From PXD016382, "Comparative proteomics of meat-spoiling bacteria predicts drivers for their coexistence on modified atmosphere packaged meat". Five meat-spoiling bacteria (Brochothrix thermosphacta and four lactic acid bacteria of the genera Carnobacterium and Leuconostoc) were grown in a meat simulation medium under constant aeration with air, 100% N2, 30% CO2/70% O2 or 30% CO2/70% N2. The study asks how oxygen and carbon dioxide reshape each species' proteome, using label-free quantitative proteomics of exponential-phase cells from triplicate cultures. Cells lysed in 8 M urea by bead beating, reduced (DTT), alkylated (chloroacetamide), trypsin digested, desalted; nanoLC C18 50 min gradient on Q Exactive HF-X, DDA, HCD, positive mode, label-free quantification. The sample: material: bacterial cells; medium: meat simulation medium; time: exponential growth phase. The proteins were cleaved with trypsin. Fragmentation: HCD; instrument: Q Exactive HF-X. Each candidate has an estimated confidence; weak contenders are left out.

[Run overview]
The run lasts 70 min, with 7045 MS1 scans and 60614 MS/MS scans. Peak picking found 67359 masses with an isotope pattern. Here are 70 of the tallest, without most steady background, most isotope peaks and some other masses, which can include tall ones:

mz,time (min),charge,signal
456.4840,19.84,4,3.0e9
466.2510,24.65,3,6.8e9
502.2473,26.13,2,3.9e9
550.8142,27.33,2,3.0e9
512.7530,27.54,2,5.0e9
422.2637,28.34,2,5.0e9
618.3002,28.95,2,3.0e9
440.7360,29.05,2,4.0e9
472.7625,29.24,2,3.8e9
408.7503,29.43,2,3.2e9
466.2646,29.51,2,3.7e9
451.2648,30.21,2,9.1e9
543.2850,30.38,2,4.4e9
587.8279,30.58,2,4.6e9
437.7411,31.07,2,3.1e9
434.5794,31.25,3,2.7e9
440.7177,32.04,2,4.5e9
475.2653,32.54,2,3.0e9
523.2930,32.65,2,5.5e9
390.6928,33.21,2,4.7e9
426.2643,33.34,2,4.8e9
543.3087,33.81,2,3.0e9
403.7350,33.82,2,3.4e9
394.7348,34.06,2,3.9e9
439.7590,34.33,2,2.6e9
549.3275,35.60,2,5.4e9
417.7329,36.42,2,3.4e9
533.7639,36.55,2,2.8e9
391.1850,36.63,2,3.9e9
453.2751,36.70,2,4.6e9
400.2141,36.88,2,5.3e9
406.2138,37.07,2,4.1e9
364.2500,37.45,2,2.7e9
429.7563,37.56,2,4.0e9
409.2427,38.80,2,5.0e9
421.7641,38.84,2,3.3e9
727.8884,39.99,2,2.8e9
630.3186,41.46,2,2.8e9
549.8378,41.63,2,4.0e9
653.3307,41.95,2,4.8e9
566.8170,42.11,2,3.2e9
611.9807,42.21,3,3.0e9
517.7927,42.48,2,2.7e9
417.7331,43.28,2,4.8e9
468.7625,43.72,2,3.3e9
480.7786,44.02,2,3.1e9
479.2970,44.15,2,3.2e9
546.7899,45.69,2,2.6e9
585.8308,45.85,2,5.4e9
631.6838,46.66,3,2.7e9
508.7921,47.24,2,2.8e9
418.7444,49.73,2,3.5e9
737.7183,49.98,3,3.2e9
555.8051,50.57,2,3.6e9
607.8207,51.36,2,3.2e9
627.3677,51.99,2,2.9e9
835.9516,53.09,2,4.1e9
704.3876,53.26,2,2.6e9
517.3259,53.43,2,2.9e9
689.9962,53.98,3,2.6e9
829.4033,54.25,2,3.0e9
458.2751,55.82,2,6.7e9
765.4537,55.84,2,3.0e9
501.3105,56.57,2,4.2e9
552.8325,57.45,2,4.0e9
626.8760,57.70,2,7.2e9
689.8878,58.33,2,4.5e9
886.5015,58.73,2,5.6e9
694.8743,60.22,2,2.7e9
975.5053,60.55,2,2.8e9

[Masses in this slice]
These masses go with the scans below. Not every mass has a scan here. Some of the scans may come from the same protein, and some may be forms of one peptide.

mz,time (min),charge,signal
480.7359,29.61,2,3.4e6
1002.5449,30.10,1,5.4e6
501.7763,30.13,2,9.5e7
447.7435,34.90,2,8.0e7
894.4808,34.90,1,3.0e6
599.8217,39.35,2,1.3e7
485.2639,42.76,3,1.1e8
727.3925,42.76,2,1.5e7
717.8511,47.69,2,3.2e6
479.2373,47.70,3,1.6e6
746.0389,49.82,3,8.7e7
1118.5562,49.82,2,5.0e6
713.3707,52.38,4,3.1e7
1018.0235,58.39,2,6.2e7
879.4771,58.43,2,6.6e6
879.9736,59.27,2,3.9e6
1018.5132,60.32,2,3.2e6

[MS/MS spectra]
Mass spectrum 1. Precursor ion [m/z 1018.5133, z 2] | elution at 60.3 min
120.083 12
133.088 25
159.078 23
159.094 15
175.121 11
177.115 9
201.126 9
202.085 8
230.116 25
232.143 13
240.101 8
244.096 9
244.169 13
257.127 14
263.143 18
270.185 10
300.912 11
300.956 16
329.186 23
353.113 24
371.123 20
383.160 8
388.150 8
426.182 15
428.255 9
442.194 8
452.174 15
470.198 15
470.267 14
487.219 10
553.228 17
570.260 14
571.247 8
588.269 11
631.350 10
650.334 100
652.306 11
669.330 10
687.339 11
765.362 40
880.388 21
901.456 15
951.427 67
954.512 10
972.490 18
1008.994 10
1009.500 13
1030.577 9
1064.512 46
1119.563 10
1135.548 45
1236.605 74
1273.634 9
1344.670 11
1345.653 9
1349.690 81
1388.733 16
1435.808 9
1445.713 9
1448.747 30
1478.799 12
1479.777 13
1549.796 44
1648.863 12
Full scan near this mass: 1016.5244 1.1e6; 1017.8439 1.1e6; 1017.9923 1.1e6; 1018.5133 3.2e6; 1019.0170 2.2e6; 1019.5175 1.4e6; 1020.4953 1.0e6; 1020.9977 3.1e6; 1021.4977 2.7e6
Leading candidate: SNN[Deamidated]AVTVLTAIADDPTGYGR
Conf.: 0.60
Next best: SN[Deamidated]NAVTVLTAIADDPTGYGR (confidence 0.30)
Source protein: Bifunctional protein GlmU (glmU, A0A9Q3SU96)
Fragment assignments (top candidate):
| m/z | ion |
|---|---|
| 175.121 | y1 |
| 232.143 | y2 |
| 650.334 | y6 |
| 765.362 | y7 |
| 880.388 | y8 |
| 951.427 | y9 |
| 1064.512 | y10 |
| 1135.548 | y11 |
| 1236.605 | y12 |
| 1349.690 | y13 |
| 1448.747 | y14 |
| 1549.796 | y15 |
| 1648.863 | y16 |
| 202.085 | b2 |
| 388.150 | b4 |
| 487.219 | b5 |
| 588.269 | b6 |
| 687.339 | b7 |
| 371.123 | b4-NH3 |
| 470.198 | b5-NH3 |
| 570.260 | b6-H2O |
| 571.247 | b6-NH3 |
| 669.330 | b7-H2O |
| 1009.500 | precursor-H2O 2+ |
| 159.078 | internal TG |
| 201.126 | internal VT |

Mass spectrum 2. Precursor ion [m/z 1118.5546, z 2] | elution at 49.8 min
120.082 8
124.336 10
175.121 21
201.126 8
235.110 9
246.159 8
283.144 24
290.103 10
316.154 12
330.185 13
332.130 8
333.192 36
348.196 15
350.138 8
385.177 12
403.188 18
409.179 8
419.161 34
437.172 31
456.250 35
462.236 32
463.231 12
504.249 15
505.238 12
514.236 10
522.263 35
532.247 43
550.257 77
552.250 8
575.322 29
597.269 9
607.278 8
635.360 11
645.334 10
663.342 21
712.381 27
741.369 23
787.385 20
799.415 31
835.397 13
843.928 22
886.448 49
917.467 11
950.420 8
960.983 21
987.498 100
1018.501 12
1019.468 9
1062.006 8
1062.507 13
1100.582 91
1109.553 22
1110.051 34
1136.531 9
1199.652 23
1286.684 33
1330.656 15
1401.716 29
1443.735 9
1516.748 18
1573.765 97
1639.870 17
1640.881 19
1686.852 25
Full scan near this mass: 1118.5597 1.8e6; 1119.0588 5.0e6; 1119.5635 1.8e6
Leading candidate: ISDSFIGDDSVITSSHLESAR
Conf.: 0.99
Source protein: Bifunctional protein GlmU (glmU, A0A9Q3SU96)
Fragment assignments:
| m/z | ion |
|---|---|
| 175.121 | y1 |
| 246.159 | y2 |
| 333.192 | y3 |
| 462.236 | y4 |
| 575.322 | y5 |
| 712.381 | y6 |
| 799.415 | y7 |
| 886.448 | y8 |
| 987.498 | y9 |
| 1100.582 | y10 |
| 1199.652 | y11 |
| 1286.684 | y12 |
| 1401.716 | y13 |
| 1516.748 | y14 |
| 1573.765 | y15 |
| 787.385 | y15 2+ |
| 1686.852 | y16 |
| 843.928 | y16 2+ |
| 917.467 | y17 2+ |
| 960.983 | y18 2+ |
| 1018.501 | y19 2+ |
| 1062.006 | y20 2+ |
| 201.126 | b2 |
| 316.154 | b3 |
| 403.188 | b4 |
| 550.257 | b5 |
| 663.342 | b6 |
| 835.397 | b8 |
| 950.420 | b9 |
| 1136.531 | b11 |
| 385.177 | b4-H2O |
| 532.247 | b5-H2O |
| 645.334 | b6-H2O |
| 522.263 | a5 |
| 1109.553 | precursor-H2O 2+ |
| 235.110 | internal SF |
| 290.103 | internal SDS |
| 330.185 | internal SFI-H2O |
| 332.130 | internal DSF-H2O |
| 348.196 | internal SFI |
| 350.138 | internal DSF |
| 437.172 | internal SDSF |
| 120.082 | immonium F |
| 1062.507 | y20 2+ isotope |
| 1110.051 | precursor-H2O 2+ isotope |

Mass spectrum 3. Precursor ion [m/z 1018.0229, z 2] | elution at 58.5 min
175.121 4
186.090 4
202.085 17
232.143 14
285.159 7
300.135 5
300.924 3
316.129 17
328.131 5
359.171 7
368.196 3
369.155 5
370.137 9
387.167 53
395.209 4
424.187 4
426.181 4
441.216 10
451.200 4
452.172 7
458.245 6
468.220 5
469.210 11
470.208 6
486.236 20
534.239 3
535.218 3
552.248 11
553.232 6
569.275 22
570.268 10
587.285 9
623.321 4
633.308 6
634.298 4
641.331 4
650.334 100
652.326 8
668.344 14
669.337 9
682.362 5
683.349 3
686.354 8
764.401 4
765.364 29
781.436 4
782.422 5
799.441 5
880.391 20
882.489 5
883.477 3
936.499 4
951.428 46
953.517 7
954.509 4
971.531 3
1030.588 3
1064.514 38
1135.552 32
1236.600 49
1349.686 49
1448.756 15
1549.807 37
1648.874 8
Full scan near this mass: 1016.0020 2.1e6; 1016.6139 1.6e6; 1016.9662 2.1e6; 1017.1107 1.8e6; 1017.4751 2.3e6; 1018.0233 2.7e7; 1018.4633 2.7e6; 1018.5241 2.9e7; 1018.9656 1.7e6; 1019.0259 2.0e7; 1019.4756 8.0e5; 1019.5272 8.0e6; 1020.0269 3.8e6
Leading candidate: SNNAVTVLTAIADDPTGYGR
Conf.: 0.99
Source protein: Bifunctional protein GlmU (glmU, A0A9Q3SU96)
Fragment assignments:
| m/z | ion |
|---|---|
| 175.121 | y1 |
| 232.143 | y2 |
| 395.209 | y3 |
| 650.334 | y6 |
| 765.364 | y7 |
| 880.391 | y8 |
| 951.428 | y9 |
| 1064.514 | y10 |
| 1135.552 | y11 |
| 1236.600 | y12 |
| 1349.686 | y13 |
| 1448.756 | y14 |
| 1549.807 | y15 |
| 1648.874 | y16 |
| 202.085 | b2 |
| 316.129 | b3 |
| 387.167 | b4 |
| 486.236 | b5 |
| 587.285 | b6 |
| 686.354 | b7 |
| 799.441 | b8 |
| 971.531 | b10 |
| 633.308 | y6-NH3 |
| 369.155 | b4-H2O |
| 370.137 | b4-NH3 |
| 469.210 | b5-NH3 |
| 569.275 | b6-H2O |
| 668.344 | b7-H2O |
| 781.436 | b8-H2O |
| 782.422 | b8-NH3 |
| 953.517 | b10-H2O |
| 954.509 | b10-NH3 |
| 359.171 | a4 |
| 458.245 | a5 |
| 186.090 | internal NA |
| 285.159 | internal NAV |
| 300.135 | internal NNA |

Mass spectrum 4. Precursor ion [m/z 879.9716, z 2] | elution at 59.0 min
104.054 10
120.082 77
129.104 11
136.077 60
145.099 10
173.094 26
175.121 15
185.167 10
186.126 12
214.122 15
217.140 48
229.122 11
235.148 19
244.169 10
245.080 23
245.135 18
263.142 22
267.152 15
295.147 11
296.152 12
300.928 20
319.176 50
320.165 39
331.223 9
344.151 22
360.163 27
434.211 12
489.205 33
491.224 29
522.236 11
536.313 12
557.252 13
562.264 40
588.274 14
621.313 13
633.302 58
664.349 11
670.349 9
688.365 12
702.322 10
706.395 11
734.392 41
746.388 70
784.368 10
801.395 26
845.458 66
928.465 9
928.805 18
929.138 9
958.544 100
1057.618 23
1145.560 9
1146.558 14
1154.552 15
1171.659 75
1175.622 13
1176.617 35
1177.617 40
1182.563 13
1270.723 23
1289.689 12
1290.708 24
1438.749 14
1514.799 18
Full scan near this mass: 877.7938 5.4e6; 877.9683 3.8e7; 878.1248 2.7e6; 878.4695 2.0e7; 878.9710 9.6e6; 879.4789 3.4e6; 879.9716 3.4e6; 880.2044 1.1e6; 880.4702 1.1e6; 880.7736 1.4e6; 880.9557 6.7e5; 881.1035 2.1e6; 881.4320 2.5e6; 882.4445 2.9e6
Leading candidate: MIDEVNVLVLAAGN[Deamidated]GSR
Conf.: 0.98
Source protein: Bifunctional protein GlmU (glmU, A0A9Q3SU96)
Fragment assignments:
| m/z | ion |
|---|---|
| 175.121 | y1 |
| 319.176 | y3 |
| 491.224 | y5 |
| 562.264 | y6 |
| 633.302 | y7 |
| 746.388 | y8 |
| 845.458 | y9 |
| 958.544 | y10 |
| 1057.618 | y11 |
| 1171.659 | y12 |
| 1270.723 | y13 |
| 1514.799 | y15 |
| 245.135 | b2 |
| 360.163 | b3 |
| 489.205 | b4 |
| 588.274 | b5 |
| 702.322 | b6 |
| 801.395 | b7 |
| 784.368 | b7-NH3 |
| 217.140 | a2 |
| 186.126 | internal VN-CO |
| 214.122 | internal VN |
| 229.122 | internal ID |
| 245.080 | internal DE |
| 344.151 | internal DEV |
| 104.054 | immonium M |

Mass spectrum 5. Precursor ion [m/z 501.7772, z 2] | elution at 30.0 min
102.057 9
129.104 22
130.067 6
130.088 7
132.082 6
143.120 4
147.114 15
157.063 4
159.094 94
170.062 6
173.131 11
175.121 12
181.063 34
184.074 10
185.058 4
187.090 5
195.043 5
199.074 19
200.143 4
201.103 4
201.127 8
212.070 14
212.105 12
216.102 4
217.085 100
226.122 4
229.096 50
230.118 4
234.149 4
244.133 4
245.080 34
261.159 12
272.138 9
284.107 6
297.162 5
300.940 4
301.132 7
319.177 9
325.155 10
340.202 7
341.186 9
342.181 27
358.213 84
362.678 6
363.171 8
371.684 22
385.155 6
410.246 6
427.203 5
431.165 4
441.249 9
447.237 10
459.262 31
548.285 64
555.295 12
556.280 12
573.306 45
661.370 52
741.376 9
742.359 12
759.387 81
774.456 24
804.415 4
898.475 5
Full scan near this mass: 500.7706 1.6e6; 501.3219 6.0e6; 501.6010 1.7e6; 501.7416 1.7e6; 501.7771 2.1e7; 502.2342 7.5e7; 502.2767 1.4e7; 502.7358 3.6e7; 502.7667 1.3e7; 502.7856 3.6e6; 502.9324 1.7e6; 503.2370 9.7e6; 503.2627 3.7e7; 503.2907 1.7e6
Leading candidate: NNLITQGSR
Conf.: 0.99
Source protein: Bifunctional protein GlmU (glmU, A0A9Q3SU96)
Fragment assignments:
| m/z | ion |
|---|---|
| 175.121 | y1 |
| 319.177 | y3 |
| 447.237 | y4 |
| 548.285 | y5 |
| 661.370 | y6 |
| 774.456 | y7 |
| 229.096 | b2 |
| 342.181 | b3 |
| 212.070 | b2-NH3 |
| 325.155 | b3-NH3 |
| 201.103 | a2 |
Probable co-eluting peptide: DEWNTPNK, charge 2, m/z 502.23; its peaks: y1 147.114, b2 245.080, y2 261.159, y3 358.213, b3 431.165, y4 459.262, y5 573.306, y6 759.387

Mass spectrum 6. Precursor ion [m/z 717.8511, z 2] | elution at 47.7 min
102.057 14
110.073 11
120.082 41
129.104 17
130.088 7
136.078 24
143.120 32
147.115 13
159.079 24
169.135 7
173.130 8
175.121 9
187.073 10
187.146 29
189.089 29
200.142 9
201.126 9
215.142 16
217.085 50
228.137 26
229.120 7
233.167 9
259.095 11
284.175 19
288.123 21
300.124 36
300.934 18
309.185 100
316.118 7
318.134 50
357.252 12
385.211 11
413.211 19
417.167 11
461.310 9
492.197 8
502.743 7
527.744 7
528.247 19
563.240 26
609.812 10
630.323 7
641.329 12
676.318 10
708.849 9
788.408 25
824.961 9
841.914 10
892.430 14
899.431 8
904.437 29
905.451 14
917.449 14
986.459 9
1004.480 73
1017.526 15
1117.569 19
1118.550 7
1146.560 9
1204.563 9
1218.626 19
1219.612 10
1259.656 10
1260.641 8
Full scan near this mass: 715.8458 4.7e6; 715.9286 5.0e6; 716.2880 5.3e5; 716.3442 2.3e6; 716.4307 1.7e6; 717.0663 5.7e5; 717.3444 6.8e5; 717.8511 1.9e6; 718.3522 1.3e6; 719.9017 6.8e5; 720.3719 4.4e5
Leading candidate: SETLSEFIDEHK
Conf.: 0.99
Source protein: Bifunctional protein GlmU (glmU, A0A9Q3SU96)
Fragment assignments:
| m/z | ion |
|---|---|
| 147.115 | y1 |
| 284.175 | y2 |
| 528.247 | y4 |
| 641.329 | y5 |
| 788.408 | y6 |
| 917.449 | y7 |
| 1004.480 | y8 |
| 502.743 | y8 2+ |
| 1117.569 | y9 |
| 1218.626 | y10 |
| 609.812 | y10 2+ |
| 217.085 | b2 |
| 318.134 | b3 |
| 129.104 | y1-H2O |
| 130.088 | y1-NH3 |
| 899.431 | y7-H2O |
| 986.459 | y8-H2O |
| 300.124 | b3-H2O |
| 413.211 | b4-H2O |
| 189.089 | a2 |
| 708.849 | precursor-H2O 2+ |
| 173.130 | internal LS-CO |
| 187.146 | internal TL-CO |
| 201.126 | internal LS |
| 215.142 | internal TL |
| 229.120 | internal ID |
| 102.057 | immonium E |
| 110.073 | immonium H |
| 120.082 | immonium F |

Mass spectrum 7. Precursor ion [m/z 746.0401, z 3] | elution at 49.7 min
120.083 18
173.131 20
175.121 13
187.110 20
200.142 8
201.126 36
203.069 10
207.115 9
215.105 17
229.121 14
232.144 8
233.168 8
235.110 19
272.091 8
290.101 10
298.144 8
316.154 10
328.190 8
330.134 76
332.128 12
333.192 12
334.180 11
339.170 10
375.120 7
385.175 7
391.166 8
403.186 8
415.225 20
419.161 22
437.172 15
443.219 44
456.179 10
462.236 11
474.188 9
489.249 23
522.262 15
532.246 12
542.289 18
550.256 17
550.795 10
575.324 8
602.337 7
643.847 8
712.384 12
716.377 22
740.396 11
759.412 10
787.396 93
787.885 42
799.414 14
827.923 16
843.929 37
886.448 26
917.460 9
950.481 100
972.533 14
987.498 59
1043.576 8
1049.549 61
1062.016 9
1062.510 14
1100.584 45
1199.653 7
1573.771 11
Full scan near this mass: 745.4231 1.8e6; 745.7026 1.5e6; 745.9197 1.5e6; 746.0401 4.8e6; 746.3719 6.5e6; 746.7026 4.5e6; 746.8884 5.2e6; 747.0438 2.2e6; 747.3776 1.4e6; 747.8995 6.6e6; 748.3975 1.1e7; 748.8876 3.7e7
Same neutral mass as scan 2, in a different charge state and at about the same time. The peaks in common include that scan's y8, y9, y10, y11, y15, y16 2+, y17 2+ and y20 2+.
Leading candidate: ISDSFIGDDSVITSSHLESAR
Conf.: 0.99
Source protein: Bifunctional protein GlmU (glmU, A0A9Q3SU96)
Fragment assignments:
| m/z | ion |
|---|---|
| 175.121 | y1 |
| 333.192 | y3 |
| 462.236 | y4 |
| 575.324 | y5 |
| 712.384 | y6 |
| 799.414 | y7 |
| 886.448 | y8 |
| 987.498 | y9 |
| 1100.584 | y10 |
| 550.795 | y10 2+ |
| 1199.653 | y11 |
| 643.847 | y12 2+ |
| 1573.771 | y15 |
| 843.929 | y16 2+ |
| 917.460 | y17 2+ |
| 1062.016 | y20 2+ |
| 201.126 | b2 |
| 316.154 | b3 |
| 403.186 | b4 |
| 550.256 | b5 |
| 298.144 | b3-H2O |
| 385.175 | b4-H2O |
| 532.246 | b5-H2O |
| 173.131 | a2 |
| 522.262 | a5 |
| 272.091 | internal SDS-H2O |
| 290.101 | internal SDS |
| 375.120 | internal GDDS |
| 415.225 | internal DSVI |
| 437.172 | internal SDSF |
| 120.083 | immonium F |
| 1062.510 | y20 2+ isotope |
Probable co-eluting peptide: DVDIVYANIGAEGR, charge 2, m/z 746.39; its peaks: b2 215.105, y2 232.144, b3 330.134, b4 443.219, y5 489.249, b5 542.289, y6 602.337, y7 716.377, y9 950.481, y10 1049.549

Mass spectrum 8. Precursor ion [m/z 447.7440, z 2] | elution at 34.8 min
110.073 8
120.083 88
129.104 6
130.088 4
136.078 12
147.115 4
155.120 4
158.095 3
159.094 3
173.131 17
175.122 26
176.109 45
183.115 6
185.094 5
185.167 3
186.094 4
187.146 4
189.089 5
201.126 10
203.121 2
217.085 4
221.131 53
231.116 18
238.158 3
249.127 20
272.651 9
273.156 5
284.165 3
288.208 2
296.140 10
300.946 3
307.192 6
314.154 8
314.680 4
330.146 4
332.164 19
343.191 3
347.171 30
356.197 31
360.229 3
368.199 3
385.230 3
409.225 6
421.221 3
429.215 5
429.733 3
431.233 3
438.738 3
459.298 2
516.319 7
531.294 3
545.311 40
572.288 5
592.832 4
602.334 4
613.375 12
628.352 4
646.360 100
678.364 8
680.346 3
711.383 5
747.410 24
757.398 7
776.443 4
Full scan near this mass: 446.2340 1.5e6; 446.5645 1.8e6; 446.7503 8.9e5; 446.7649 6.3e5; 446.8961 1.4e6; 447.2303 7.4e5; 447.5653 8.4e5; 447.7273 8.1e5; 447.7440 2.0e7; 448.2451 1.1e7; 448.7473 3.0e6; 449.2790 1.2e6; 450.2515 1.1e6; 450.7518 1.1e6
Leading candidate: FTTVVGDR
Conf.: 0.99
Source protein: Bifunctional protein GlmU (glmU, A0A9Q3SU96)
Fragment assignments:
| m/z | ion |
|---|---|
| 175.122 | y1 |
| 347.171 | y3 |
| 545.311 | y5 |
| 273.156 | y5 2+ |
| 646.360 | y6 |
| 747.410 | y7 |
| 249.127 | b2 |
| 158.095 | y1-NH3 |
| 330.146 | y3-NH3 |
| 429.215 | y4-NH3 |
| 628.352 | y6-H2O |
| 314.680 | y6-H2O 2+ |
| 231.116 | b2-H2O |
| 332.164 | b3-H2O |
| 431.233 | b4-H2O |
| 221.131 | a2 |
| 438.738 | precursor-H2O 2+ |
| 173.131 | internal TV-CO |
| 183.115 | internal TV-H2O |
| 201.126 | internal TV |
| 120.083 | immonium F |

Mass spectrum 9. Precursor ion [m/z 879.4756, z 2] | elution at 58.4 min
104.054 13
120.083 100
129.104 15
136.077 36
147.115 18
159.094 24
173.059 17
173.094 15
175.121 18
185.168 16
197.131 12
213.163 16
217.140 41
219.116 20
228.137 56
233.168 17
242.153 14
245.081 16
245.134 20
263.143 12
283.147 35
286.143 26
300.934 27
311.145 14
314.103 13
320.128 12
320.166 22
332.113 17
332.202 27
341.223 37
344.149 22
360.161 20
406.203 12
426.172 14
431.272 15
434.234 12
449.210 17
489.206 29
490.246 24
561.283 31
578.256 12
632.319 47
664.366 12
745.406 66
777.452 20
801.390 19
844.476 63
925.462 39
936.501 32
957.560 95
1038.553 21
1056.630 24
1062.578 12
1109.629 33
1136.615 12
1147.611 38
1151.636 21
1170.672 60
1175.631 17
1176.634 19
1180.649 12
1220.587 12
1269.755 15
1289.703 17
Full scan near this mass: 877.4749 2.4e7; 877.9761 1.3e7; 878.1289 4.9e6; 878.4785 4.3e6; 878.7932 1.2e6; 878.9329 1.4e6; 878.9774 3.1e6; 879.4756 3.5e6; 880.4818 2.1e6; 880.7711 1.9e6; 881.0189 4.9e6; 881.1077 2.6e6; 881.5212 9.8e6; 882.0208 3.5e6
Compared with scan 4, this peptide measures about 0.99 Da lighter. The peaks in common include scan 4's b2, b3, b4, b7 and y1. Moved by the same mass: that scan's y6 to 561.283, y7 to 632.319, y8 to 745.406, y9 to 844.476, y10 to 957.560.
Leading candidate: MIDEVNVLVLAAGNGSR
Conf.: 0.99
Source protein: Bifunctional protein GlmU (glmU, A0A9Q3SU96)
Fragment assignments:
| m/z | ion |
|---|---|
| 175.121 | y1 |
| 490.246 | y5 |
| 561.283 | y6 |
| 632.319 | y7 |
| 745.406 | y8 |
| 844.476 | y9 |
| 957.560 | y10 |
| 1056.630 | y11 |
| 1170.672 | y12 |
| 1269.755 | y13 |
| 245.134 | b2 |
| 360.161 | b3 |
| 489.206 | b4 |
| 801.390 | b7 |
| 1180.649 | b11-NH3 |
| 217.140 | a2 |
| 344.149 | internal DEV |
| 104.054 | immonium M |

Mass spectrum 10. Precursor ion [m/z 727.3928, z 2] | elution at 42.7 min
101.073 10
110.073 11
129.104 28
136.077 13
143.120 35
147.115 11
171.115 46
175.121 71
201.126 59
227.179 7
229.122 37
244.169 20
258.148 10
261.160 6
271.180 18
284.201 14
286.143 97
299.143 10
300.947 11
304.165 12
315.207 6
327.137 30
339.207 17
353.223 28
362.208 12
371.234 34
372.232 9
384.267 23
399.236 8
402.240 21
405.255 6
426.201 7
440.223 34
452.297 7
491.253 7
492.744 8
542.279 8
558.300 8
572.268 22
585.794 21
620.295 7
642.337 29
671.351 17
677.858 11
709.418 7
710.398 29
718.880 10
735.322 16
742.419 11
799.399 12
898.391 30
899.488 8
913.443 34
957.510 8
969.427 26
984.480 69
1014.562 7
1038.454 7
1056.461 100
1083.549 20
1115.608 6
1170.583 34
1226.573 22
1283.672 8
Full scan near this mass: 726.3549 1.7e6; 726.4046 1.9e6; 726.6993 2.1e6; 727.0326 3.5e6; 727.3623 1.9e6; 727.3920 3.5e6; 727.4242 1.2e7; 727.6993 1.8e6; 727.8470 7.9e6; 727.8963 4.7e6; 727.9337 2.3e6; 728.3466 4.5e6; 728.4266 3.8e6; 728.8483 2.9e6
Leading candidate: VALSVANQVMHER
Conf.: 0.99
Source protein: Bifunctional protein GlmU (glmU, A0A9Q3SU96)
Fragment assignments:
| m/z | ion |
|---|---|
| 175.121 | y1 |
| 304.165 | y2 |
| 572.268 | y4 |
| 799.399 | y6 |
| 913.443 | y7 |
| 984.480 | y8 |
| 492.744 | y8 2+ |
| 1083.549 | y9 |
| 542.279 | y9 2+ |
| 1170.583 | y10 |
| 585.794 | y10 2+ |
| 1283.672 | y11 |
| 642.337 | y11 2+ |
| 677.858 | y12 2+ |
| 171.115 | b2 |
| 284.201 | b3 |
| 371.234 | b4 |
| 353.223 | b4-H2O |
| 452.297 | b5-H2O |
| 143.120 | a2 |
| 718.880 | precursor-NH3 2+ |
| 258.148 | internal SVA |
| 101.073 | immonium Q |
| 110.073 | immonium H |
Probable co-eluting peptide: DLGISAYDEETNK, charge 2, m/z 727.85; its peaks: y1 147.115, b2 229.122, y2 261.160, b3 286.143, y3 362.208, y4 491.253, y5 620.295, y6 735.322, y7 898.391, y8 969.427, y9 1056.461, y11 1226.573

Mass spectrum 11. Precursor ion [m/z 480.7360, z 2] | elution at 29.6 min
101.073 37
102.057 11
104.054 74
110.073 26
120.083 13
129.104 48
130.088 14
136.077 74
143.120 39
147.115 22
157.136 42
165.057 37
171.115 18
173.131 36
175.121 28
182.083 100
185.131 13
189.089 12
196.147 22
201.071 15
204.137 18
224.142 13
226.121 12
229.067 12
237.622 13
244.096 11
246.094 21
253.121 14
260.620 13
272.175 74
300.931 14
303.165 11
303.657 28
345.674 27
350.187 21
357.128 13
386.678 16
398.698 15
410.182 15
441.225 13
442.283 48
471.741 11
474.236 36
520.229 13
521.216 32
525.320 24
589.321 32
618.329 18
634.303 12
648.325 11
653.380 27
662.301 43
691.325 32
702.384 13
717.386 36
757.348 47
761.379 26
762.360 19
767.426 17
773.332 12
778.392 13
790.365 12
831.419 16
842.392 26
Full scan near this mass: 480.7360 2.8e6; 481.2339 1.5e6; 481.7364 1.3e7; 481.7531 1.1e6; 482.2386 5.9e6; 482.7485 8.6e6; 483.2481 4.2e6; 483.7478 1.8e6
Leading candidate: QSGHQIGAY
Conf.: 0.50
Next best: other (confidence 0.50)
Source protein: Bifunctional protein GlmU (glmU, A0A9Q3SU96), if the peptide is right
Fragment assignments:
| m/z | ion |
|---|---|
| 182.083 | y1 |
| 253.121 | y2 |
| 410.182 | b4 |
| 520.229 | b5-H2O |
| 521.216 | b5-NH3 |
| 260.620 | b5-H2O 2+ |
| 634.303 | b6-NH3 |
| 691.325 | b7-NH3 |
| 345.674 | b7-H2O 2+ |
| 761.379 | b8-H2O |
| 762.360 | b8-NH3 |
| 101.073 | a1 |
| 110.073 | immonium H |
| 136.077 | immonium Y |

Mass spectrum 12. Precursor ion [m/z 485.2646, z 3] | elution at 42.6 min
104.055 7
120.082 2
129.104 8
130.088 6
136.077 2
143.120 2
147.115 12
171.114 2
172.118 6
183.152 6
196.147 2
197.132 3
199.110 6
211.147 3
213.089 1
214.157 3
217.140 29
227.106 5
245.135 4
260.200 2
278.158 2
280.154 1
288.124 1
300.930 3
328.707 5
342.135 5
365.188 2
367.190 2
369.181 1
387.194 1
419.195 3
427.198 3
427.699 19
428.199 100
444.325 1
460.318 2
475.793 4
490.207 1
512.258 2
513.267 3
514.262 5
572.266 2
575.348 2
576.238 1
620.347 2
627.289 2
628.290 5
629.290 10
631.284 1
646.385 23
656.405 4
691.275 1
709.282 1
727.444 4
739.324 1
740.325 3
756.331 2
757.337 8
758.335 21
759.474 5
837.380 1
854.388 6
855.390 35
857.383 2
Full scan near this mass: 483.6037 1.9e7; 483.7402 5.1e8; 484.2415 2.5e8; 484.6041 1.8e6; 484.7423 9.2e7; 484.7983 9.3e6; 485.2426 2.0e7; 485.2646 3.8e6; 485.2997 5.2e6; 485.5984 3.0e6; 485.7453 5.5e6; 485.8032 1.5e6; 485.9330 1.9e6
Leading candidate: VALSVANQVMHER
Conf.: 0.60
Next best: other (confidence 0.40)
Source protein: Bifunctional protein GlmU (glmU, A0A9Q3SU96), if the peptide is right
Fragment assignments:
| m/z | ion |
|---|---|
| 572.266 | y4 |
| 171.114 | b2 |
| 143.120 | a2 |
| 104.055 | immonium M |

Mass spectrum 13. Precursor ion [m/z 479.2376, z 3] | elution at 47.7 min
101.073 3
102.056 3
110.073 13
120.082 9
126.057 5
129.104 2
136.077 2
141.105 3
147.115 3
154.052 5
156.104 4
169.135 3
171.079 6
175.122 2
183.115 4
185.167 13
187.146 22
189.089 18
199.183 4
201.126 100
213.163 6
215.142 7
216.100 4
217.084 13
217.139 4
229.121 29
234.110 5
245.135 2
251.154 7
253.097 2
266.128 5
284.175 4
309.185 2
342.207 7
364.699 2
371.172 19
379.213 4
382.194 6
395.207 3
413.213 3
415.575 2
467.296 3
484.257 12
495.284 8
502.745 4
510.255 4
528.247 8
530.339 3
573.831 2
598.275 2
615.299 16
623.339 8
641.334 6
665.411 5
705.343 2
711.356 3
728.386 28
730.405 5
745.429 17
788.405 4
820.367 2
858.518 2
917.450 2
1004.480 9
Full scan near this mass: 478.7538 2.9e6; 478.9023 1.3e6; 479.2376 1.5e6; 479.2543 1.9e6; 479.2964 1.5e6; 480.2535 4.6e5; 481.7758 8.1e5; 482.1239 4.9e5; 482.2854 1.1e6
Leading candidate: SETLSEFIDEHK selected as M+1
Conf.: 0.99
Source protein: Bifunctional protein GlmU (glmU, A0A9Q3SU96)
Fragment assignments:
| m/z | ion |
|---|---|
| 147.115 | y1 |
| 284.175 | y2 |
| 528.247 | y4 |
| 641.334 | y5 |
| 788.405 | y6 |
| 917.450 | y7 |
| 1004.480 | y8 |
| 502.745 | y8 2+ |
| 217.084 | b2 |
| 129.104 | y1-H2O |
| 395.207 | y3-H2O |
| 189.089 | a2 |
| 102.056 | immonium E |
| 110.073 | immonium H |
| 120.082 | immonium F |

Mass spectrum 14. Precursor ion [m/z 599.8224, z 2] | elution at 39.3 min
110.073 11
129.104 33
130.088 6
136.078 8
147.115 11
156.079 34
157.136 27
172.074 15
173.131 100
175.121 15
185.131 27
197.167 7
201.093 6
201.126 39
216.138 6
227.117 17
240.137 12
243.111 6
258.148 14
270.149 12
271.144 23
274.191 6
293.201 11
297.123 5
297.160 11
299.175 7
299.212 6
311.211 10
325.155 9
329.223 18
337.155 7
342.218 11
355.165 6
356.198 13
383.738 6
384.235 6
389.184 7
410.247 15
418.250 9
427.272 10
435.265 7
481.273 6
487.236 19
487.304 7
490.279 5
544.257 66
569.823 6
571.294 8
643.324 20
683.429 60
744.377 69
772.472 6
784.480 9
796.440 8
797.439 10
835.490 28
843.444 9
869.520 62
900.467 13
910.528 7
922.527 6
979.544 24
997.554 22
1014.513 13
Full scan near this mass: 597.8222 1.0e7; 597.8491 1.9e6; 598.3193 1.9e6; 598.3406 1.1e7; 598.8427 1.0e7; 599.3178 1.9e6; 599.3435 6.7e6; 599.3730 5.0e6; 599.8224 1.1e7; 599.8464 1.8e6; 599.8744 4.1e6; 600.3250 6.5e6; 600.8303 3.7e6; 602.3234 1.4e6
Leading candidate: LANGVTVGPYAH
Conf.: 0.99
Source protein: Bifunctional protein GlmU (glmU, A0A9Q3SU96)
Fragment assignments:
| m/z | ion |
|---|---|
| 156.079 | y1 |
| 227.117 | y2 |
| 487.236 | y4 |
| 544.257 | y5 |
| 643.324 | y6 |
| 744.377 | y7 |
| 843.444 | y8 |
| 900.467 | y9 |
| 1014.513 | y10 |
| 185.131 | b2 |
| 299.175 | b3 |
| 356.198 | b4 |
| 157.136 | a2 |
| 240.137 | internal GVT-H2O |
| 243.111 | internal ANG |
| 258.148 | internal GVT |
| 271.144 | internal NGV |
| 389.184 | internal GPYA |
| 110.073 | immonium H |
| 136.078 | immonium Y |

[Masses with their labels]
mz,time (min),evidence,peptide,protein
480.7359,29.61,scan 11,QSGHQIGAY (only a guess),"glmU, if the peptide is right"
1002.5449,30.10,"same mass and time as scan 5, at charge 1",NNLITQGSR,glmU
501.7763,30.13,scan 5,NNLITQGSR,glmU
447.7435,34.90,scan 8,FTTVVGDR,glmU
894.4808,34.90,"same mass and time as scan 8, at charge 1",FTTVVGDR,glmU
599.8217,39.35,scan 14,LANGVTVGPYAH,glmU
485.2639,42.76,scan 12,VALSVANQVMHER (uncertain),"glmU, if the peptide is right"
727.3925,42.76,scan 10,VALSVANQVMHER,glmU
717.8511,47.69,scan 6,SETLSEFIDEHK,glmU
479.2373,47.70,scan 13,SETLSEFIDEHK selected as M+1,glmU
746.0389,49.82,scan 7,ISDSFIGDDSVITSSHLESAR,glmU
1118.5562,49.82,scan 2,ISDSFIGDDSVITSSHLESAR,glmU
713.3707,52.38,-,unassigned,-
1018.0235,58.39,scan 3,SNNAVTVLTAIADDPTGYGR,glmU
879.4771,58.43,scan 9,MIDEVNVLVLAAGNGSR,glmU
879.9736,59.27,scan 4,MIDEVNVLVLAAGN[Deamidated]GSR,glmU
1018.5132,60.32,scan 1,SNN[Deamidated]AVTVLTAIADDPTGYGR (site uncertain),glmU

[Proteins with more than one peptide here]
- Scans 1, 2, 3, 4, 5, 6, 7, 8, 9, 10, 13 and 14: 8 peptides of Bifunctional protein GlmU (glmU, A0A9Q3SU96). These scans cover residues 1-17, 110-121, 123-142, 232-244, 291-332 and 394-401 of its 457 residues. Scans 11 and 12 may belong here too.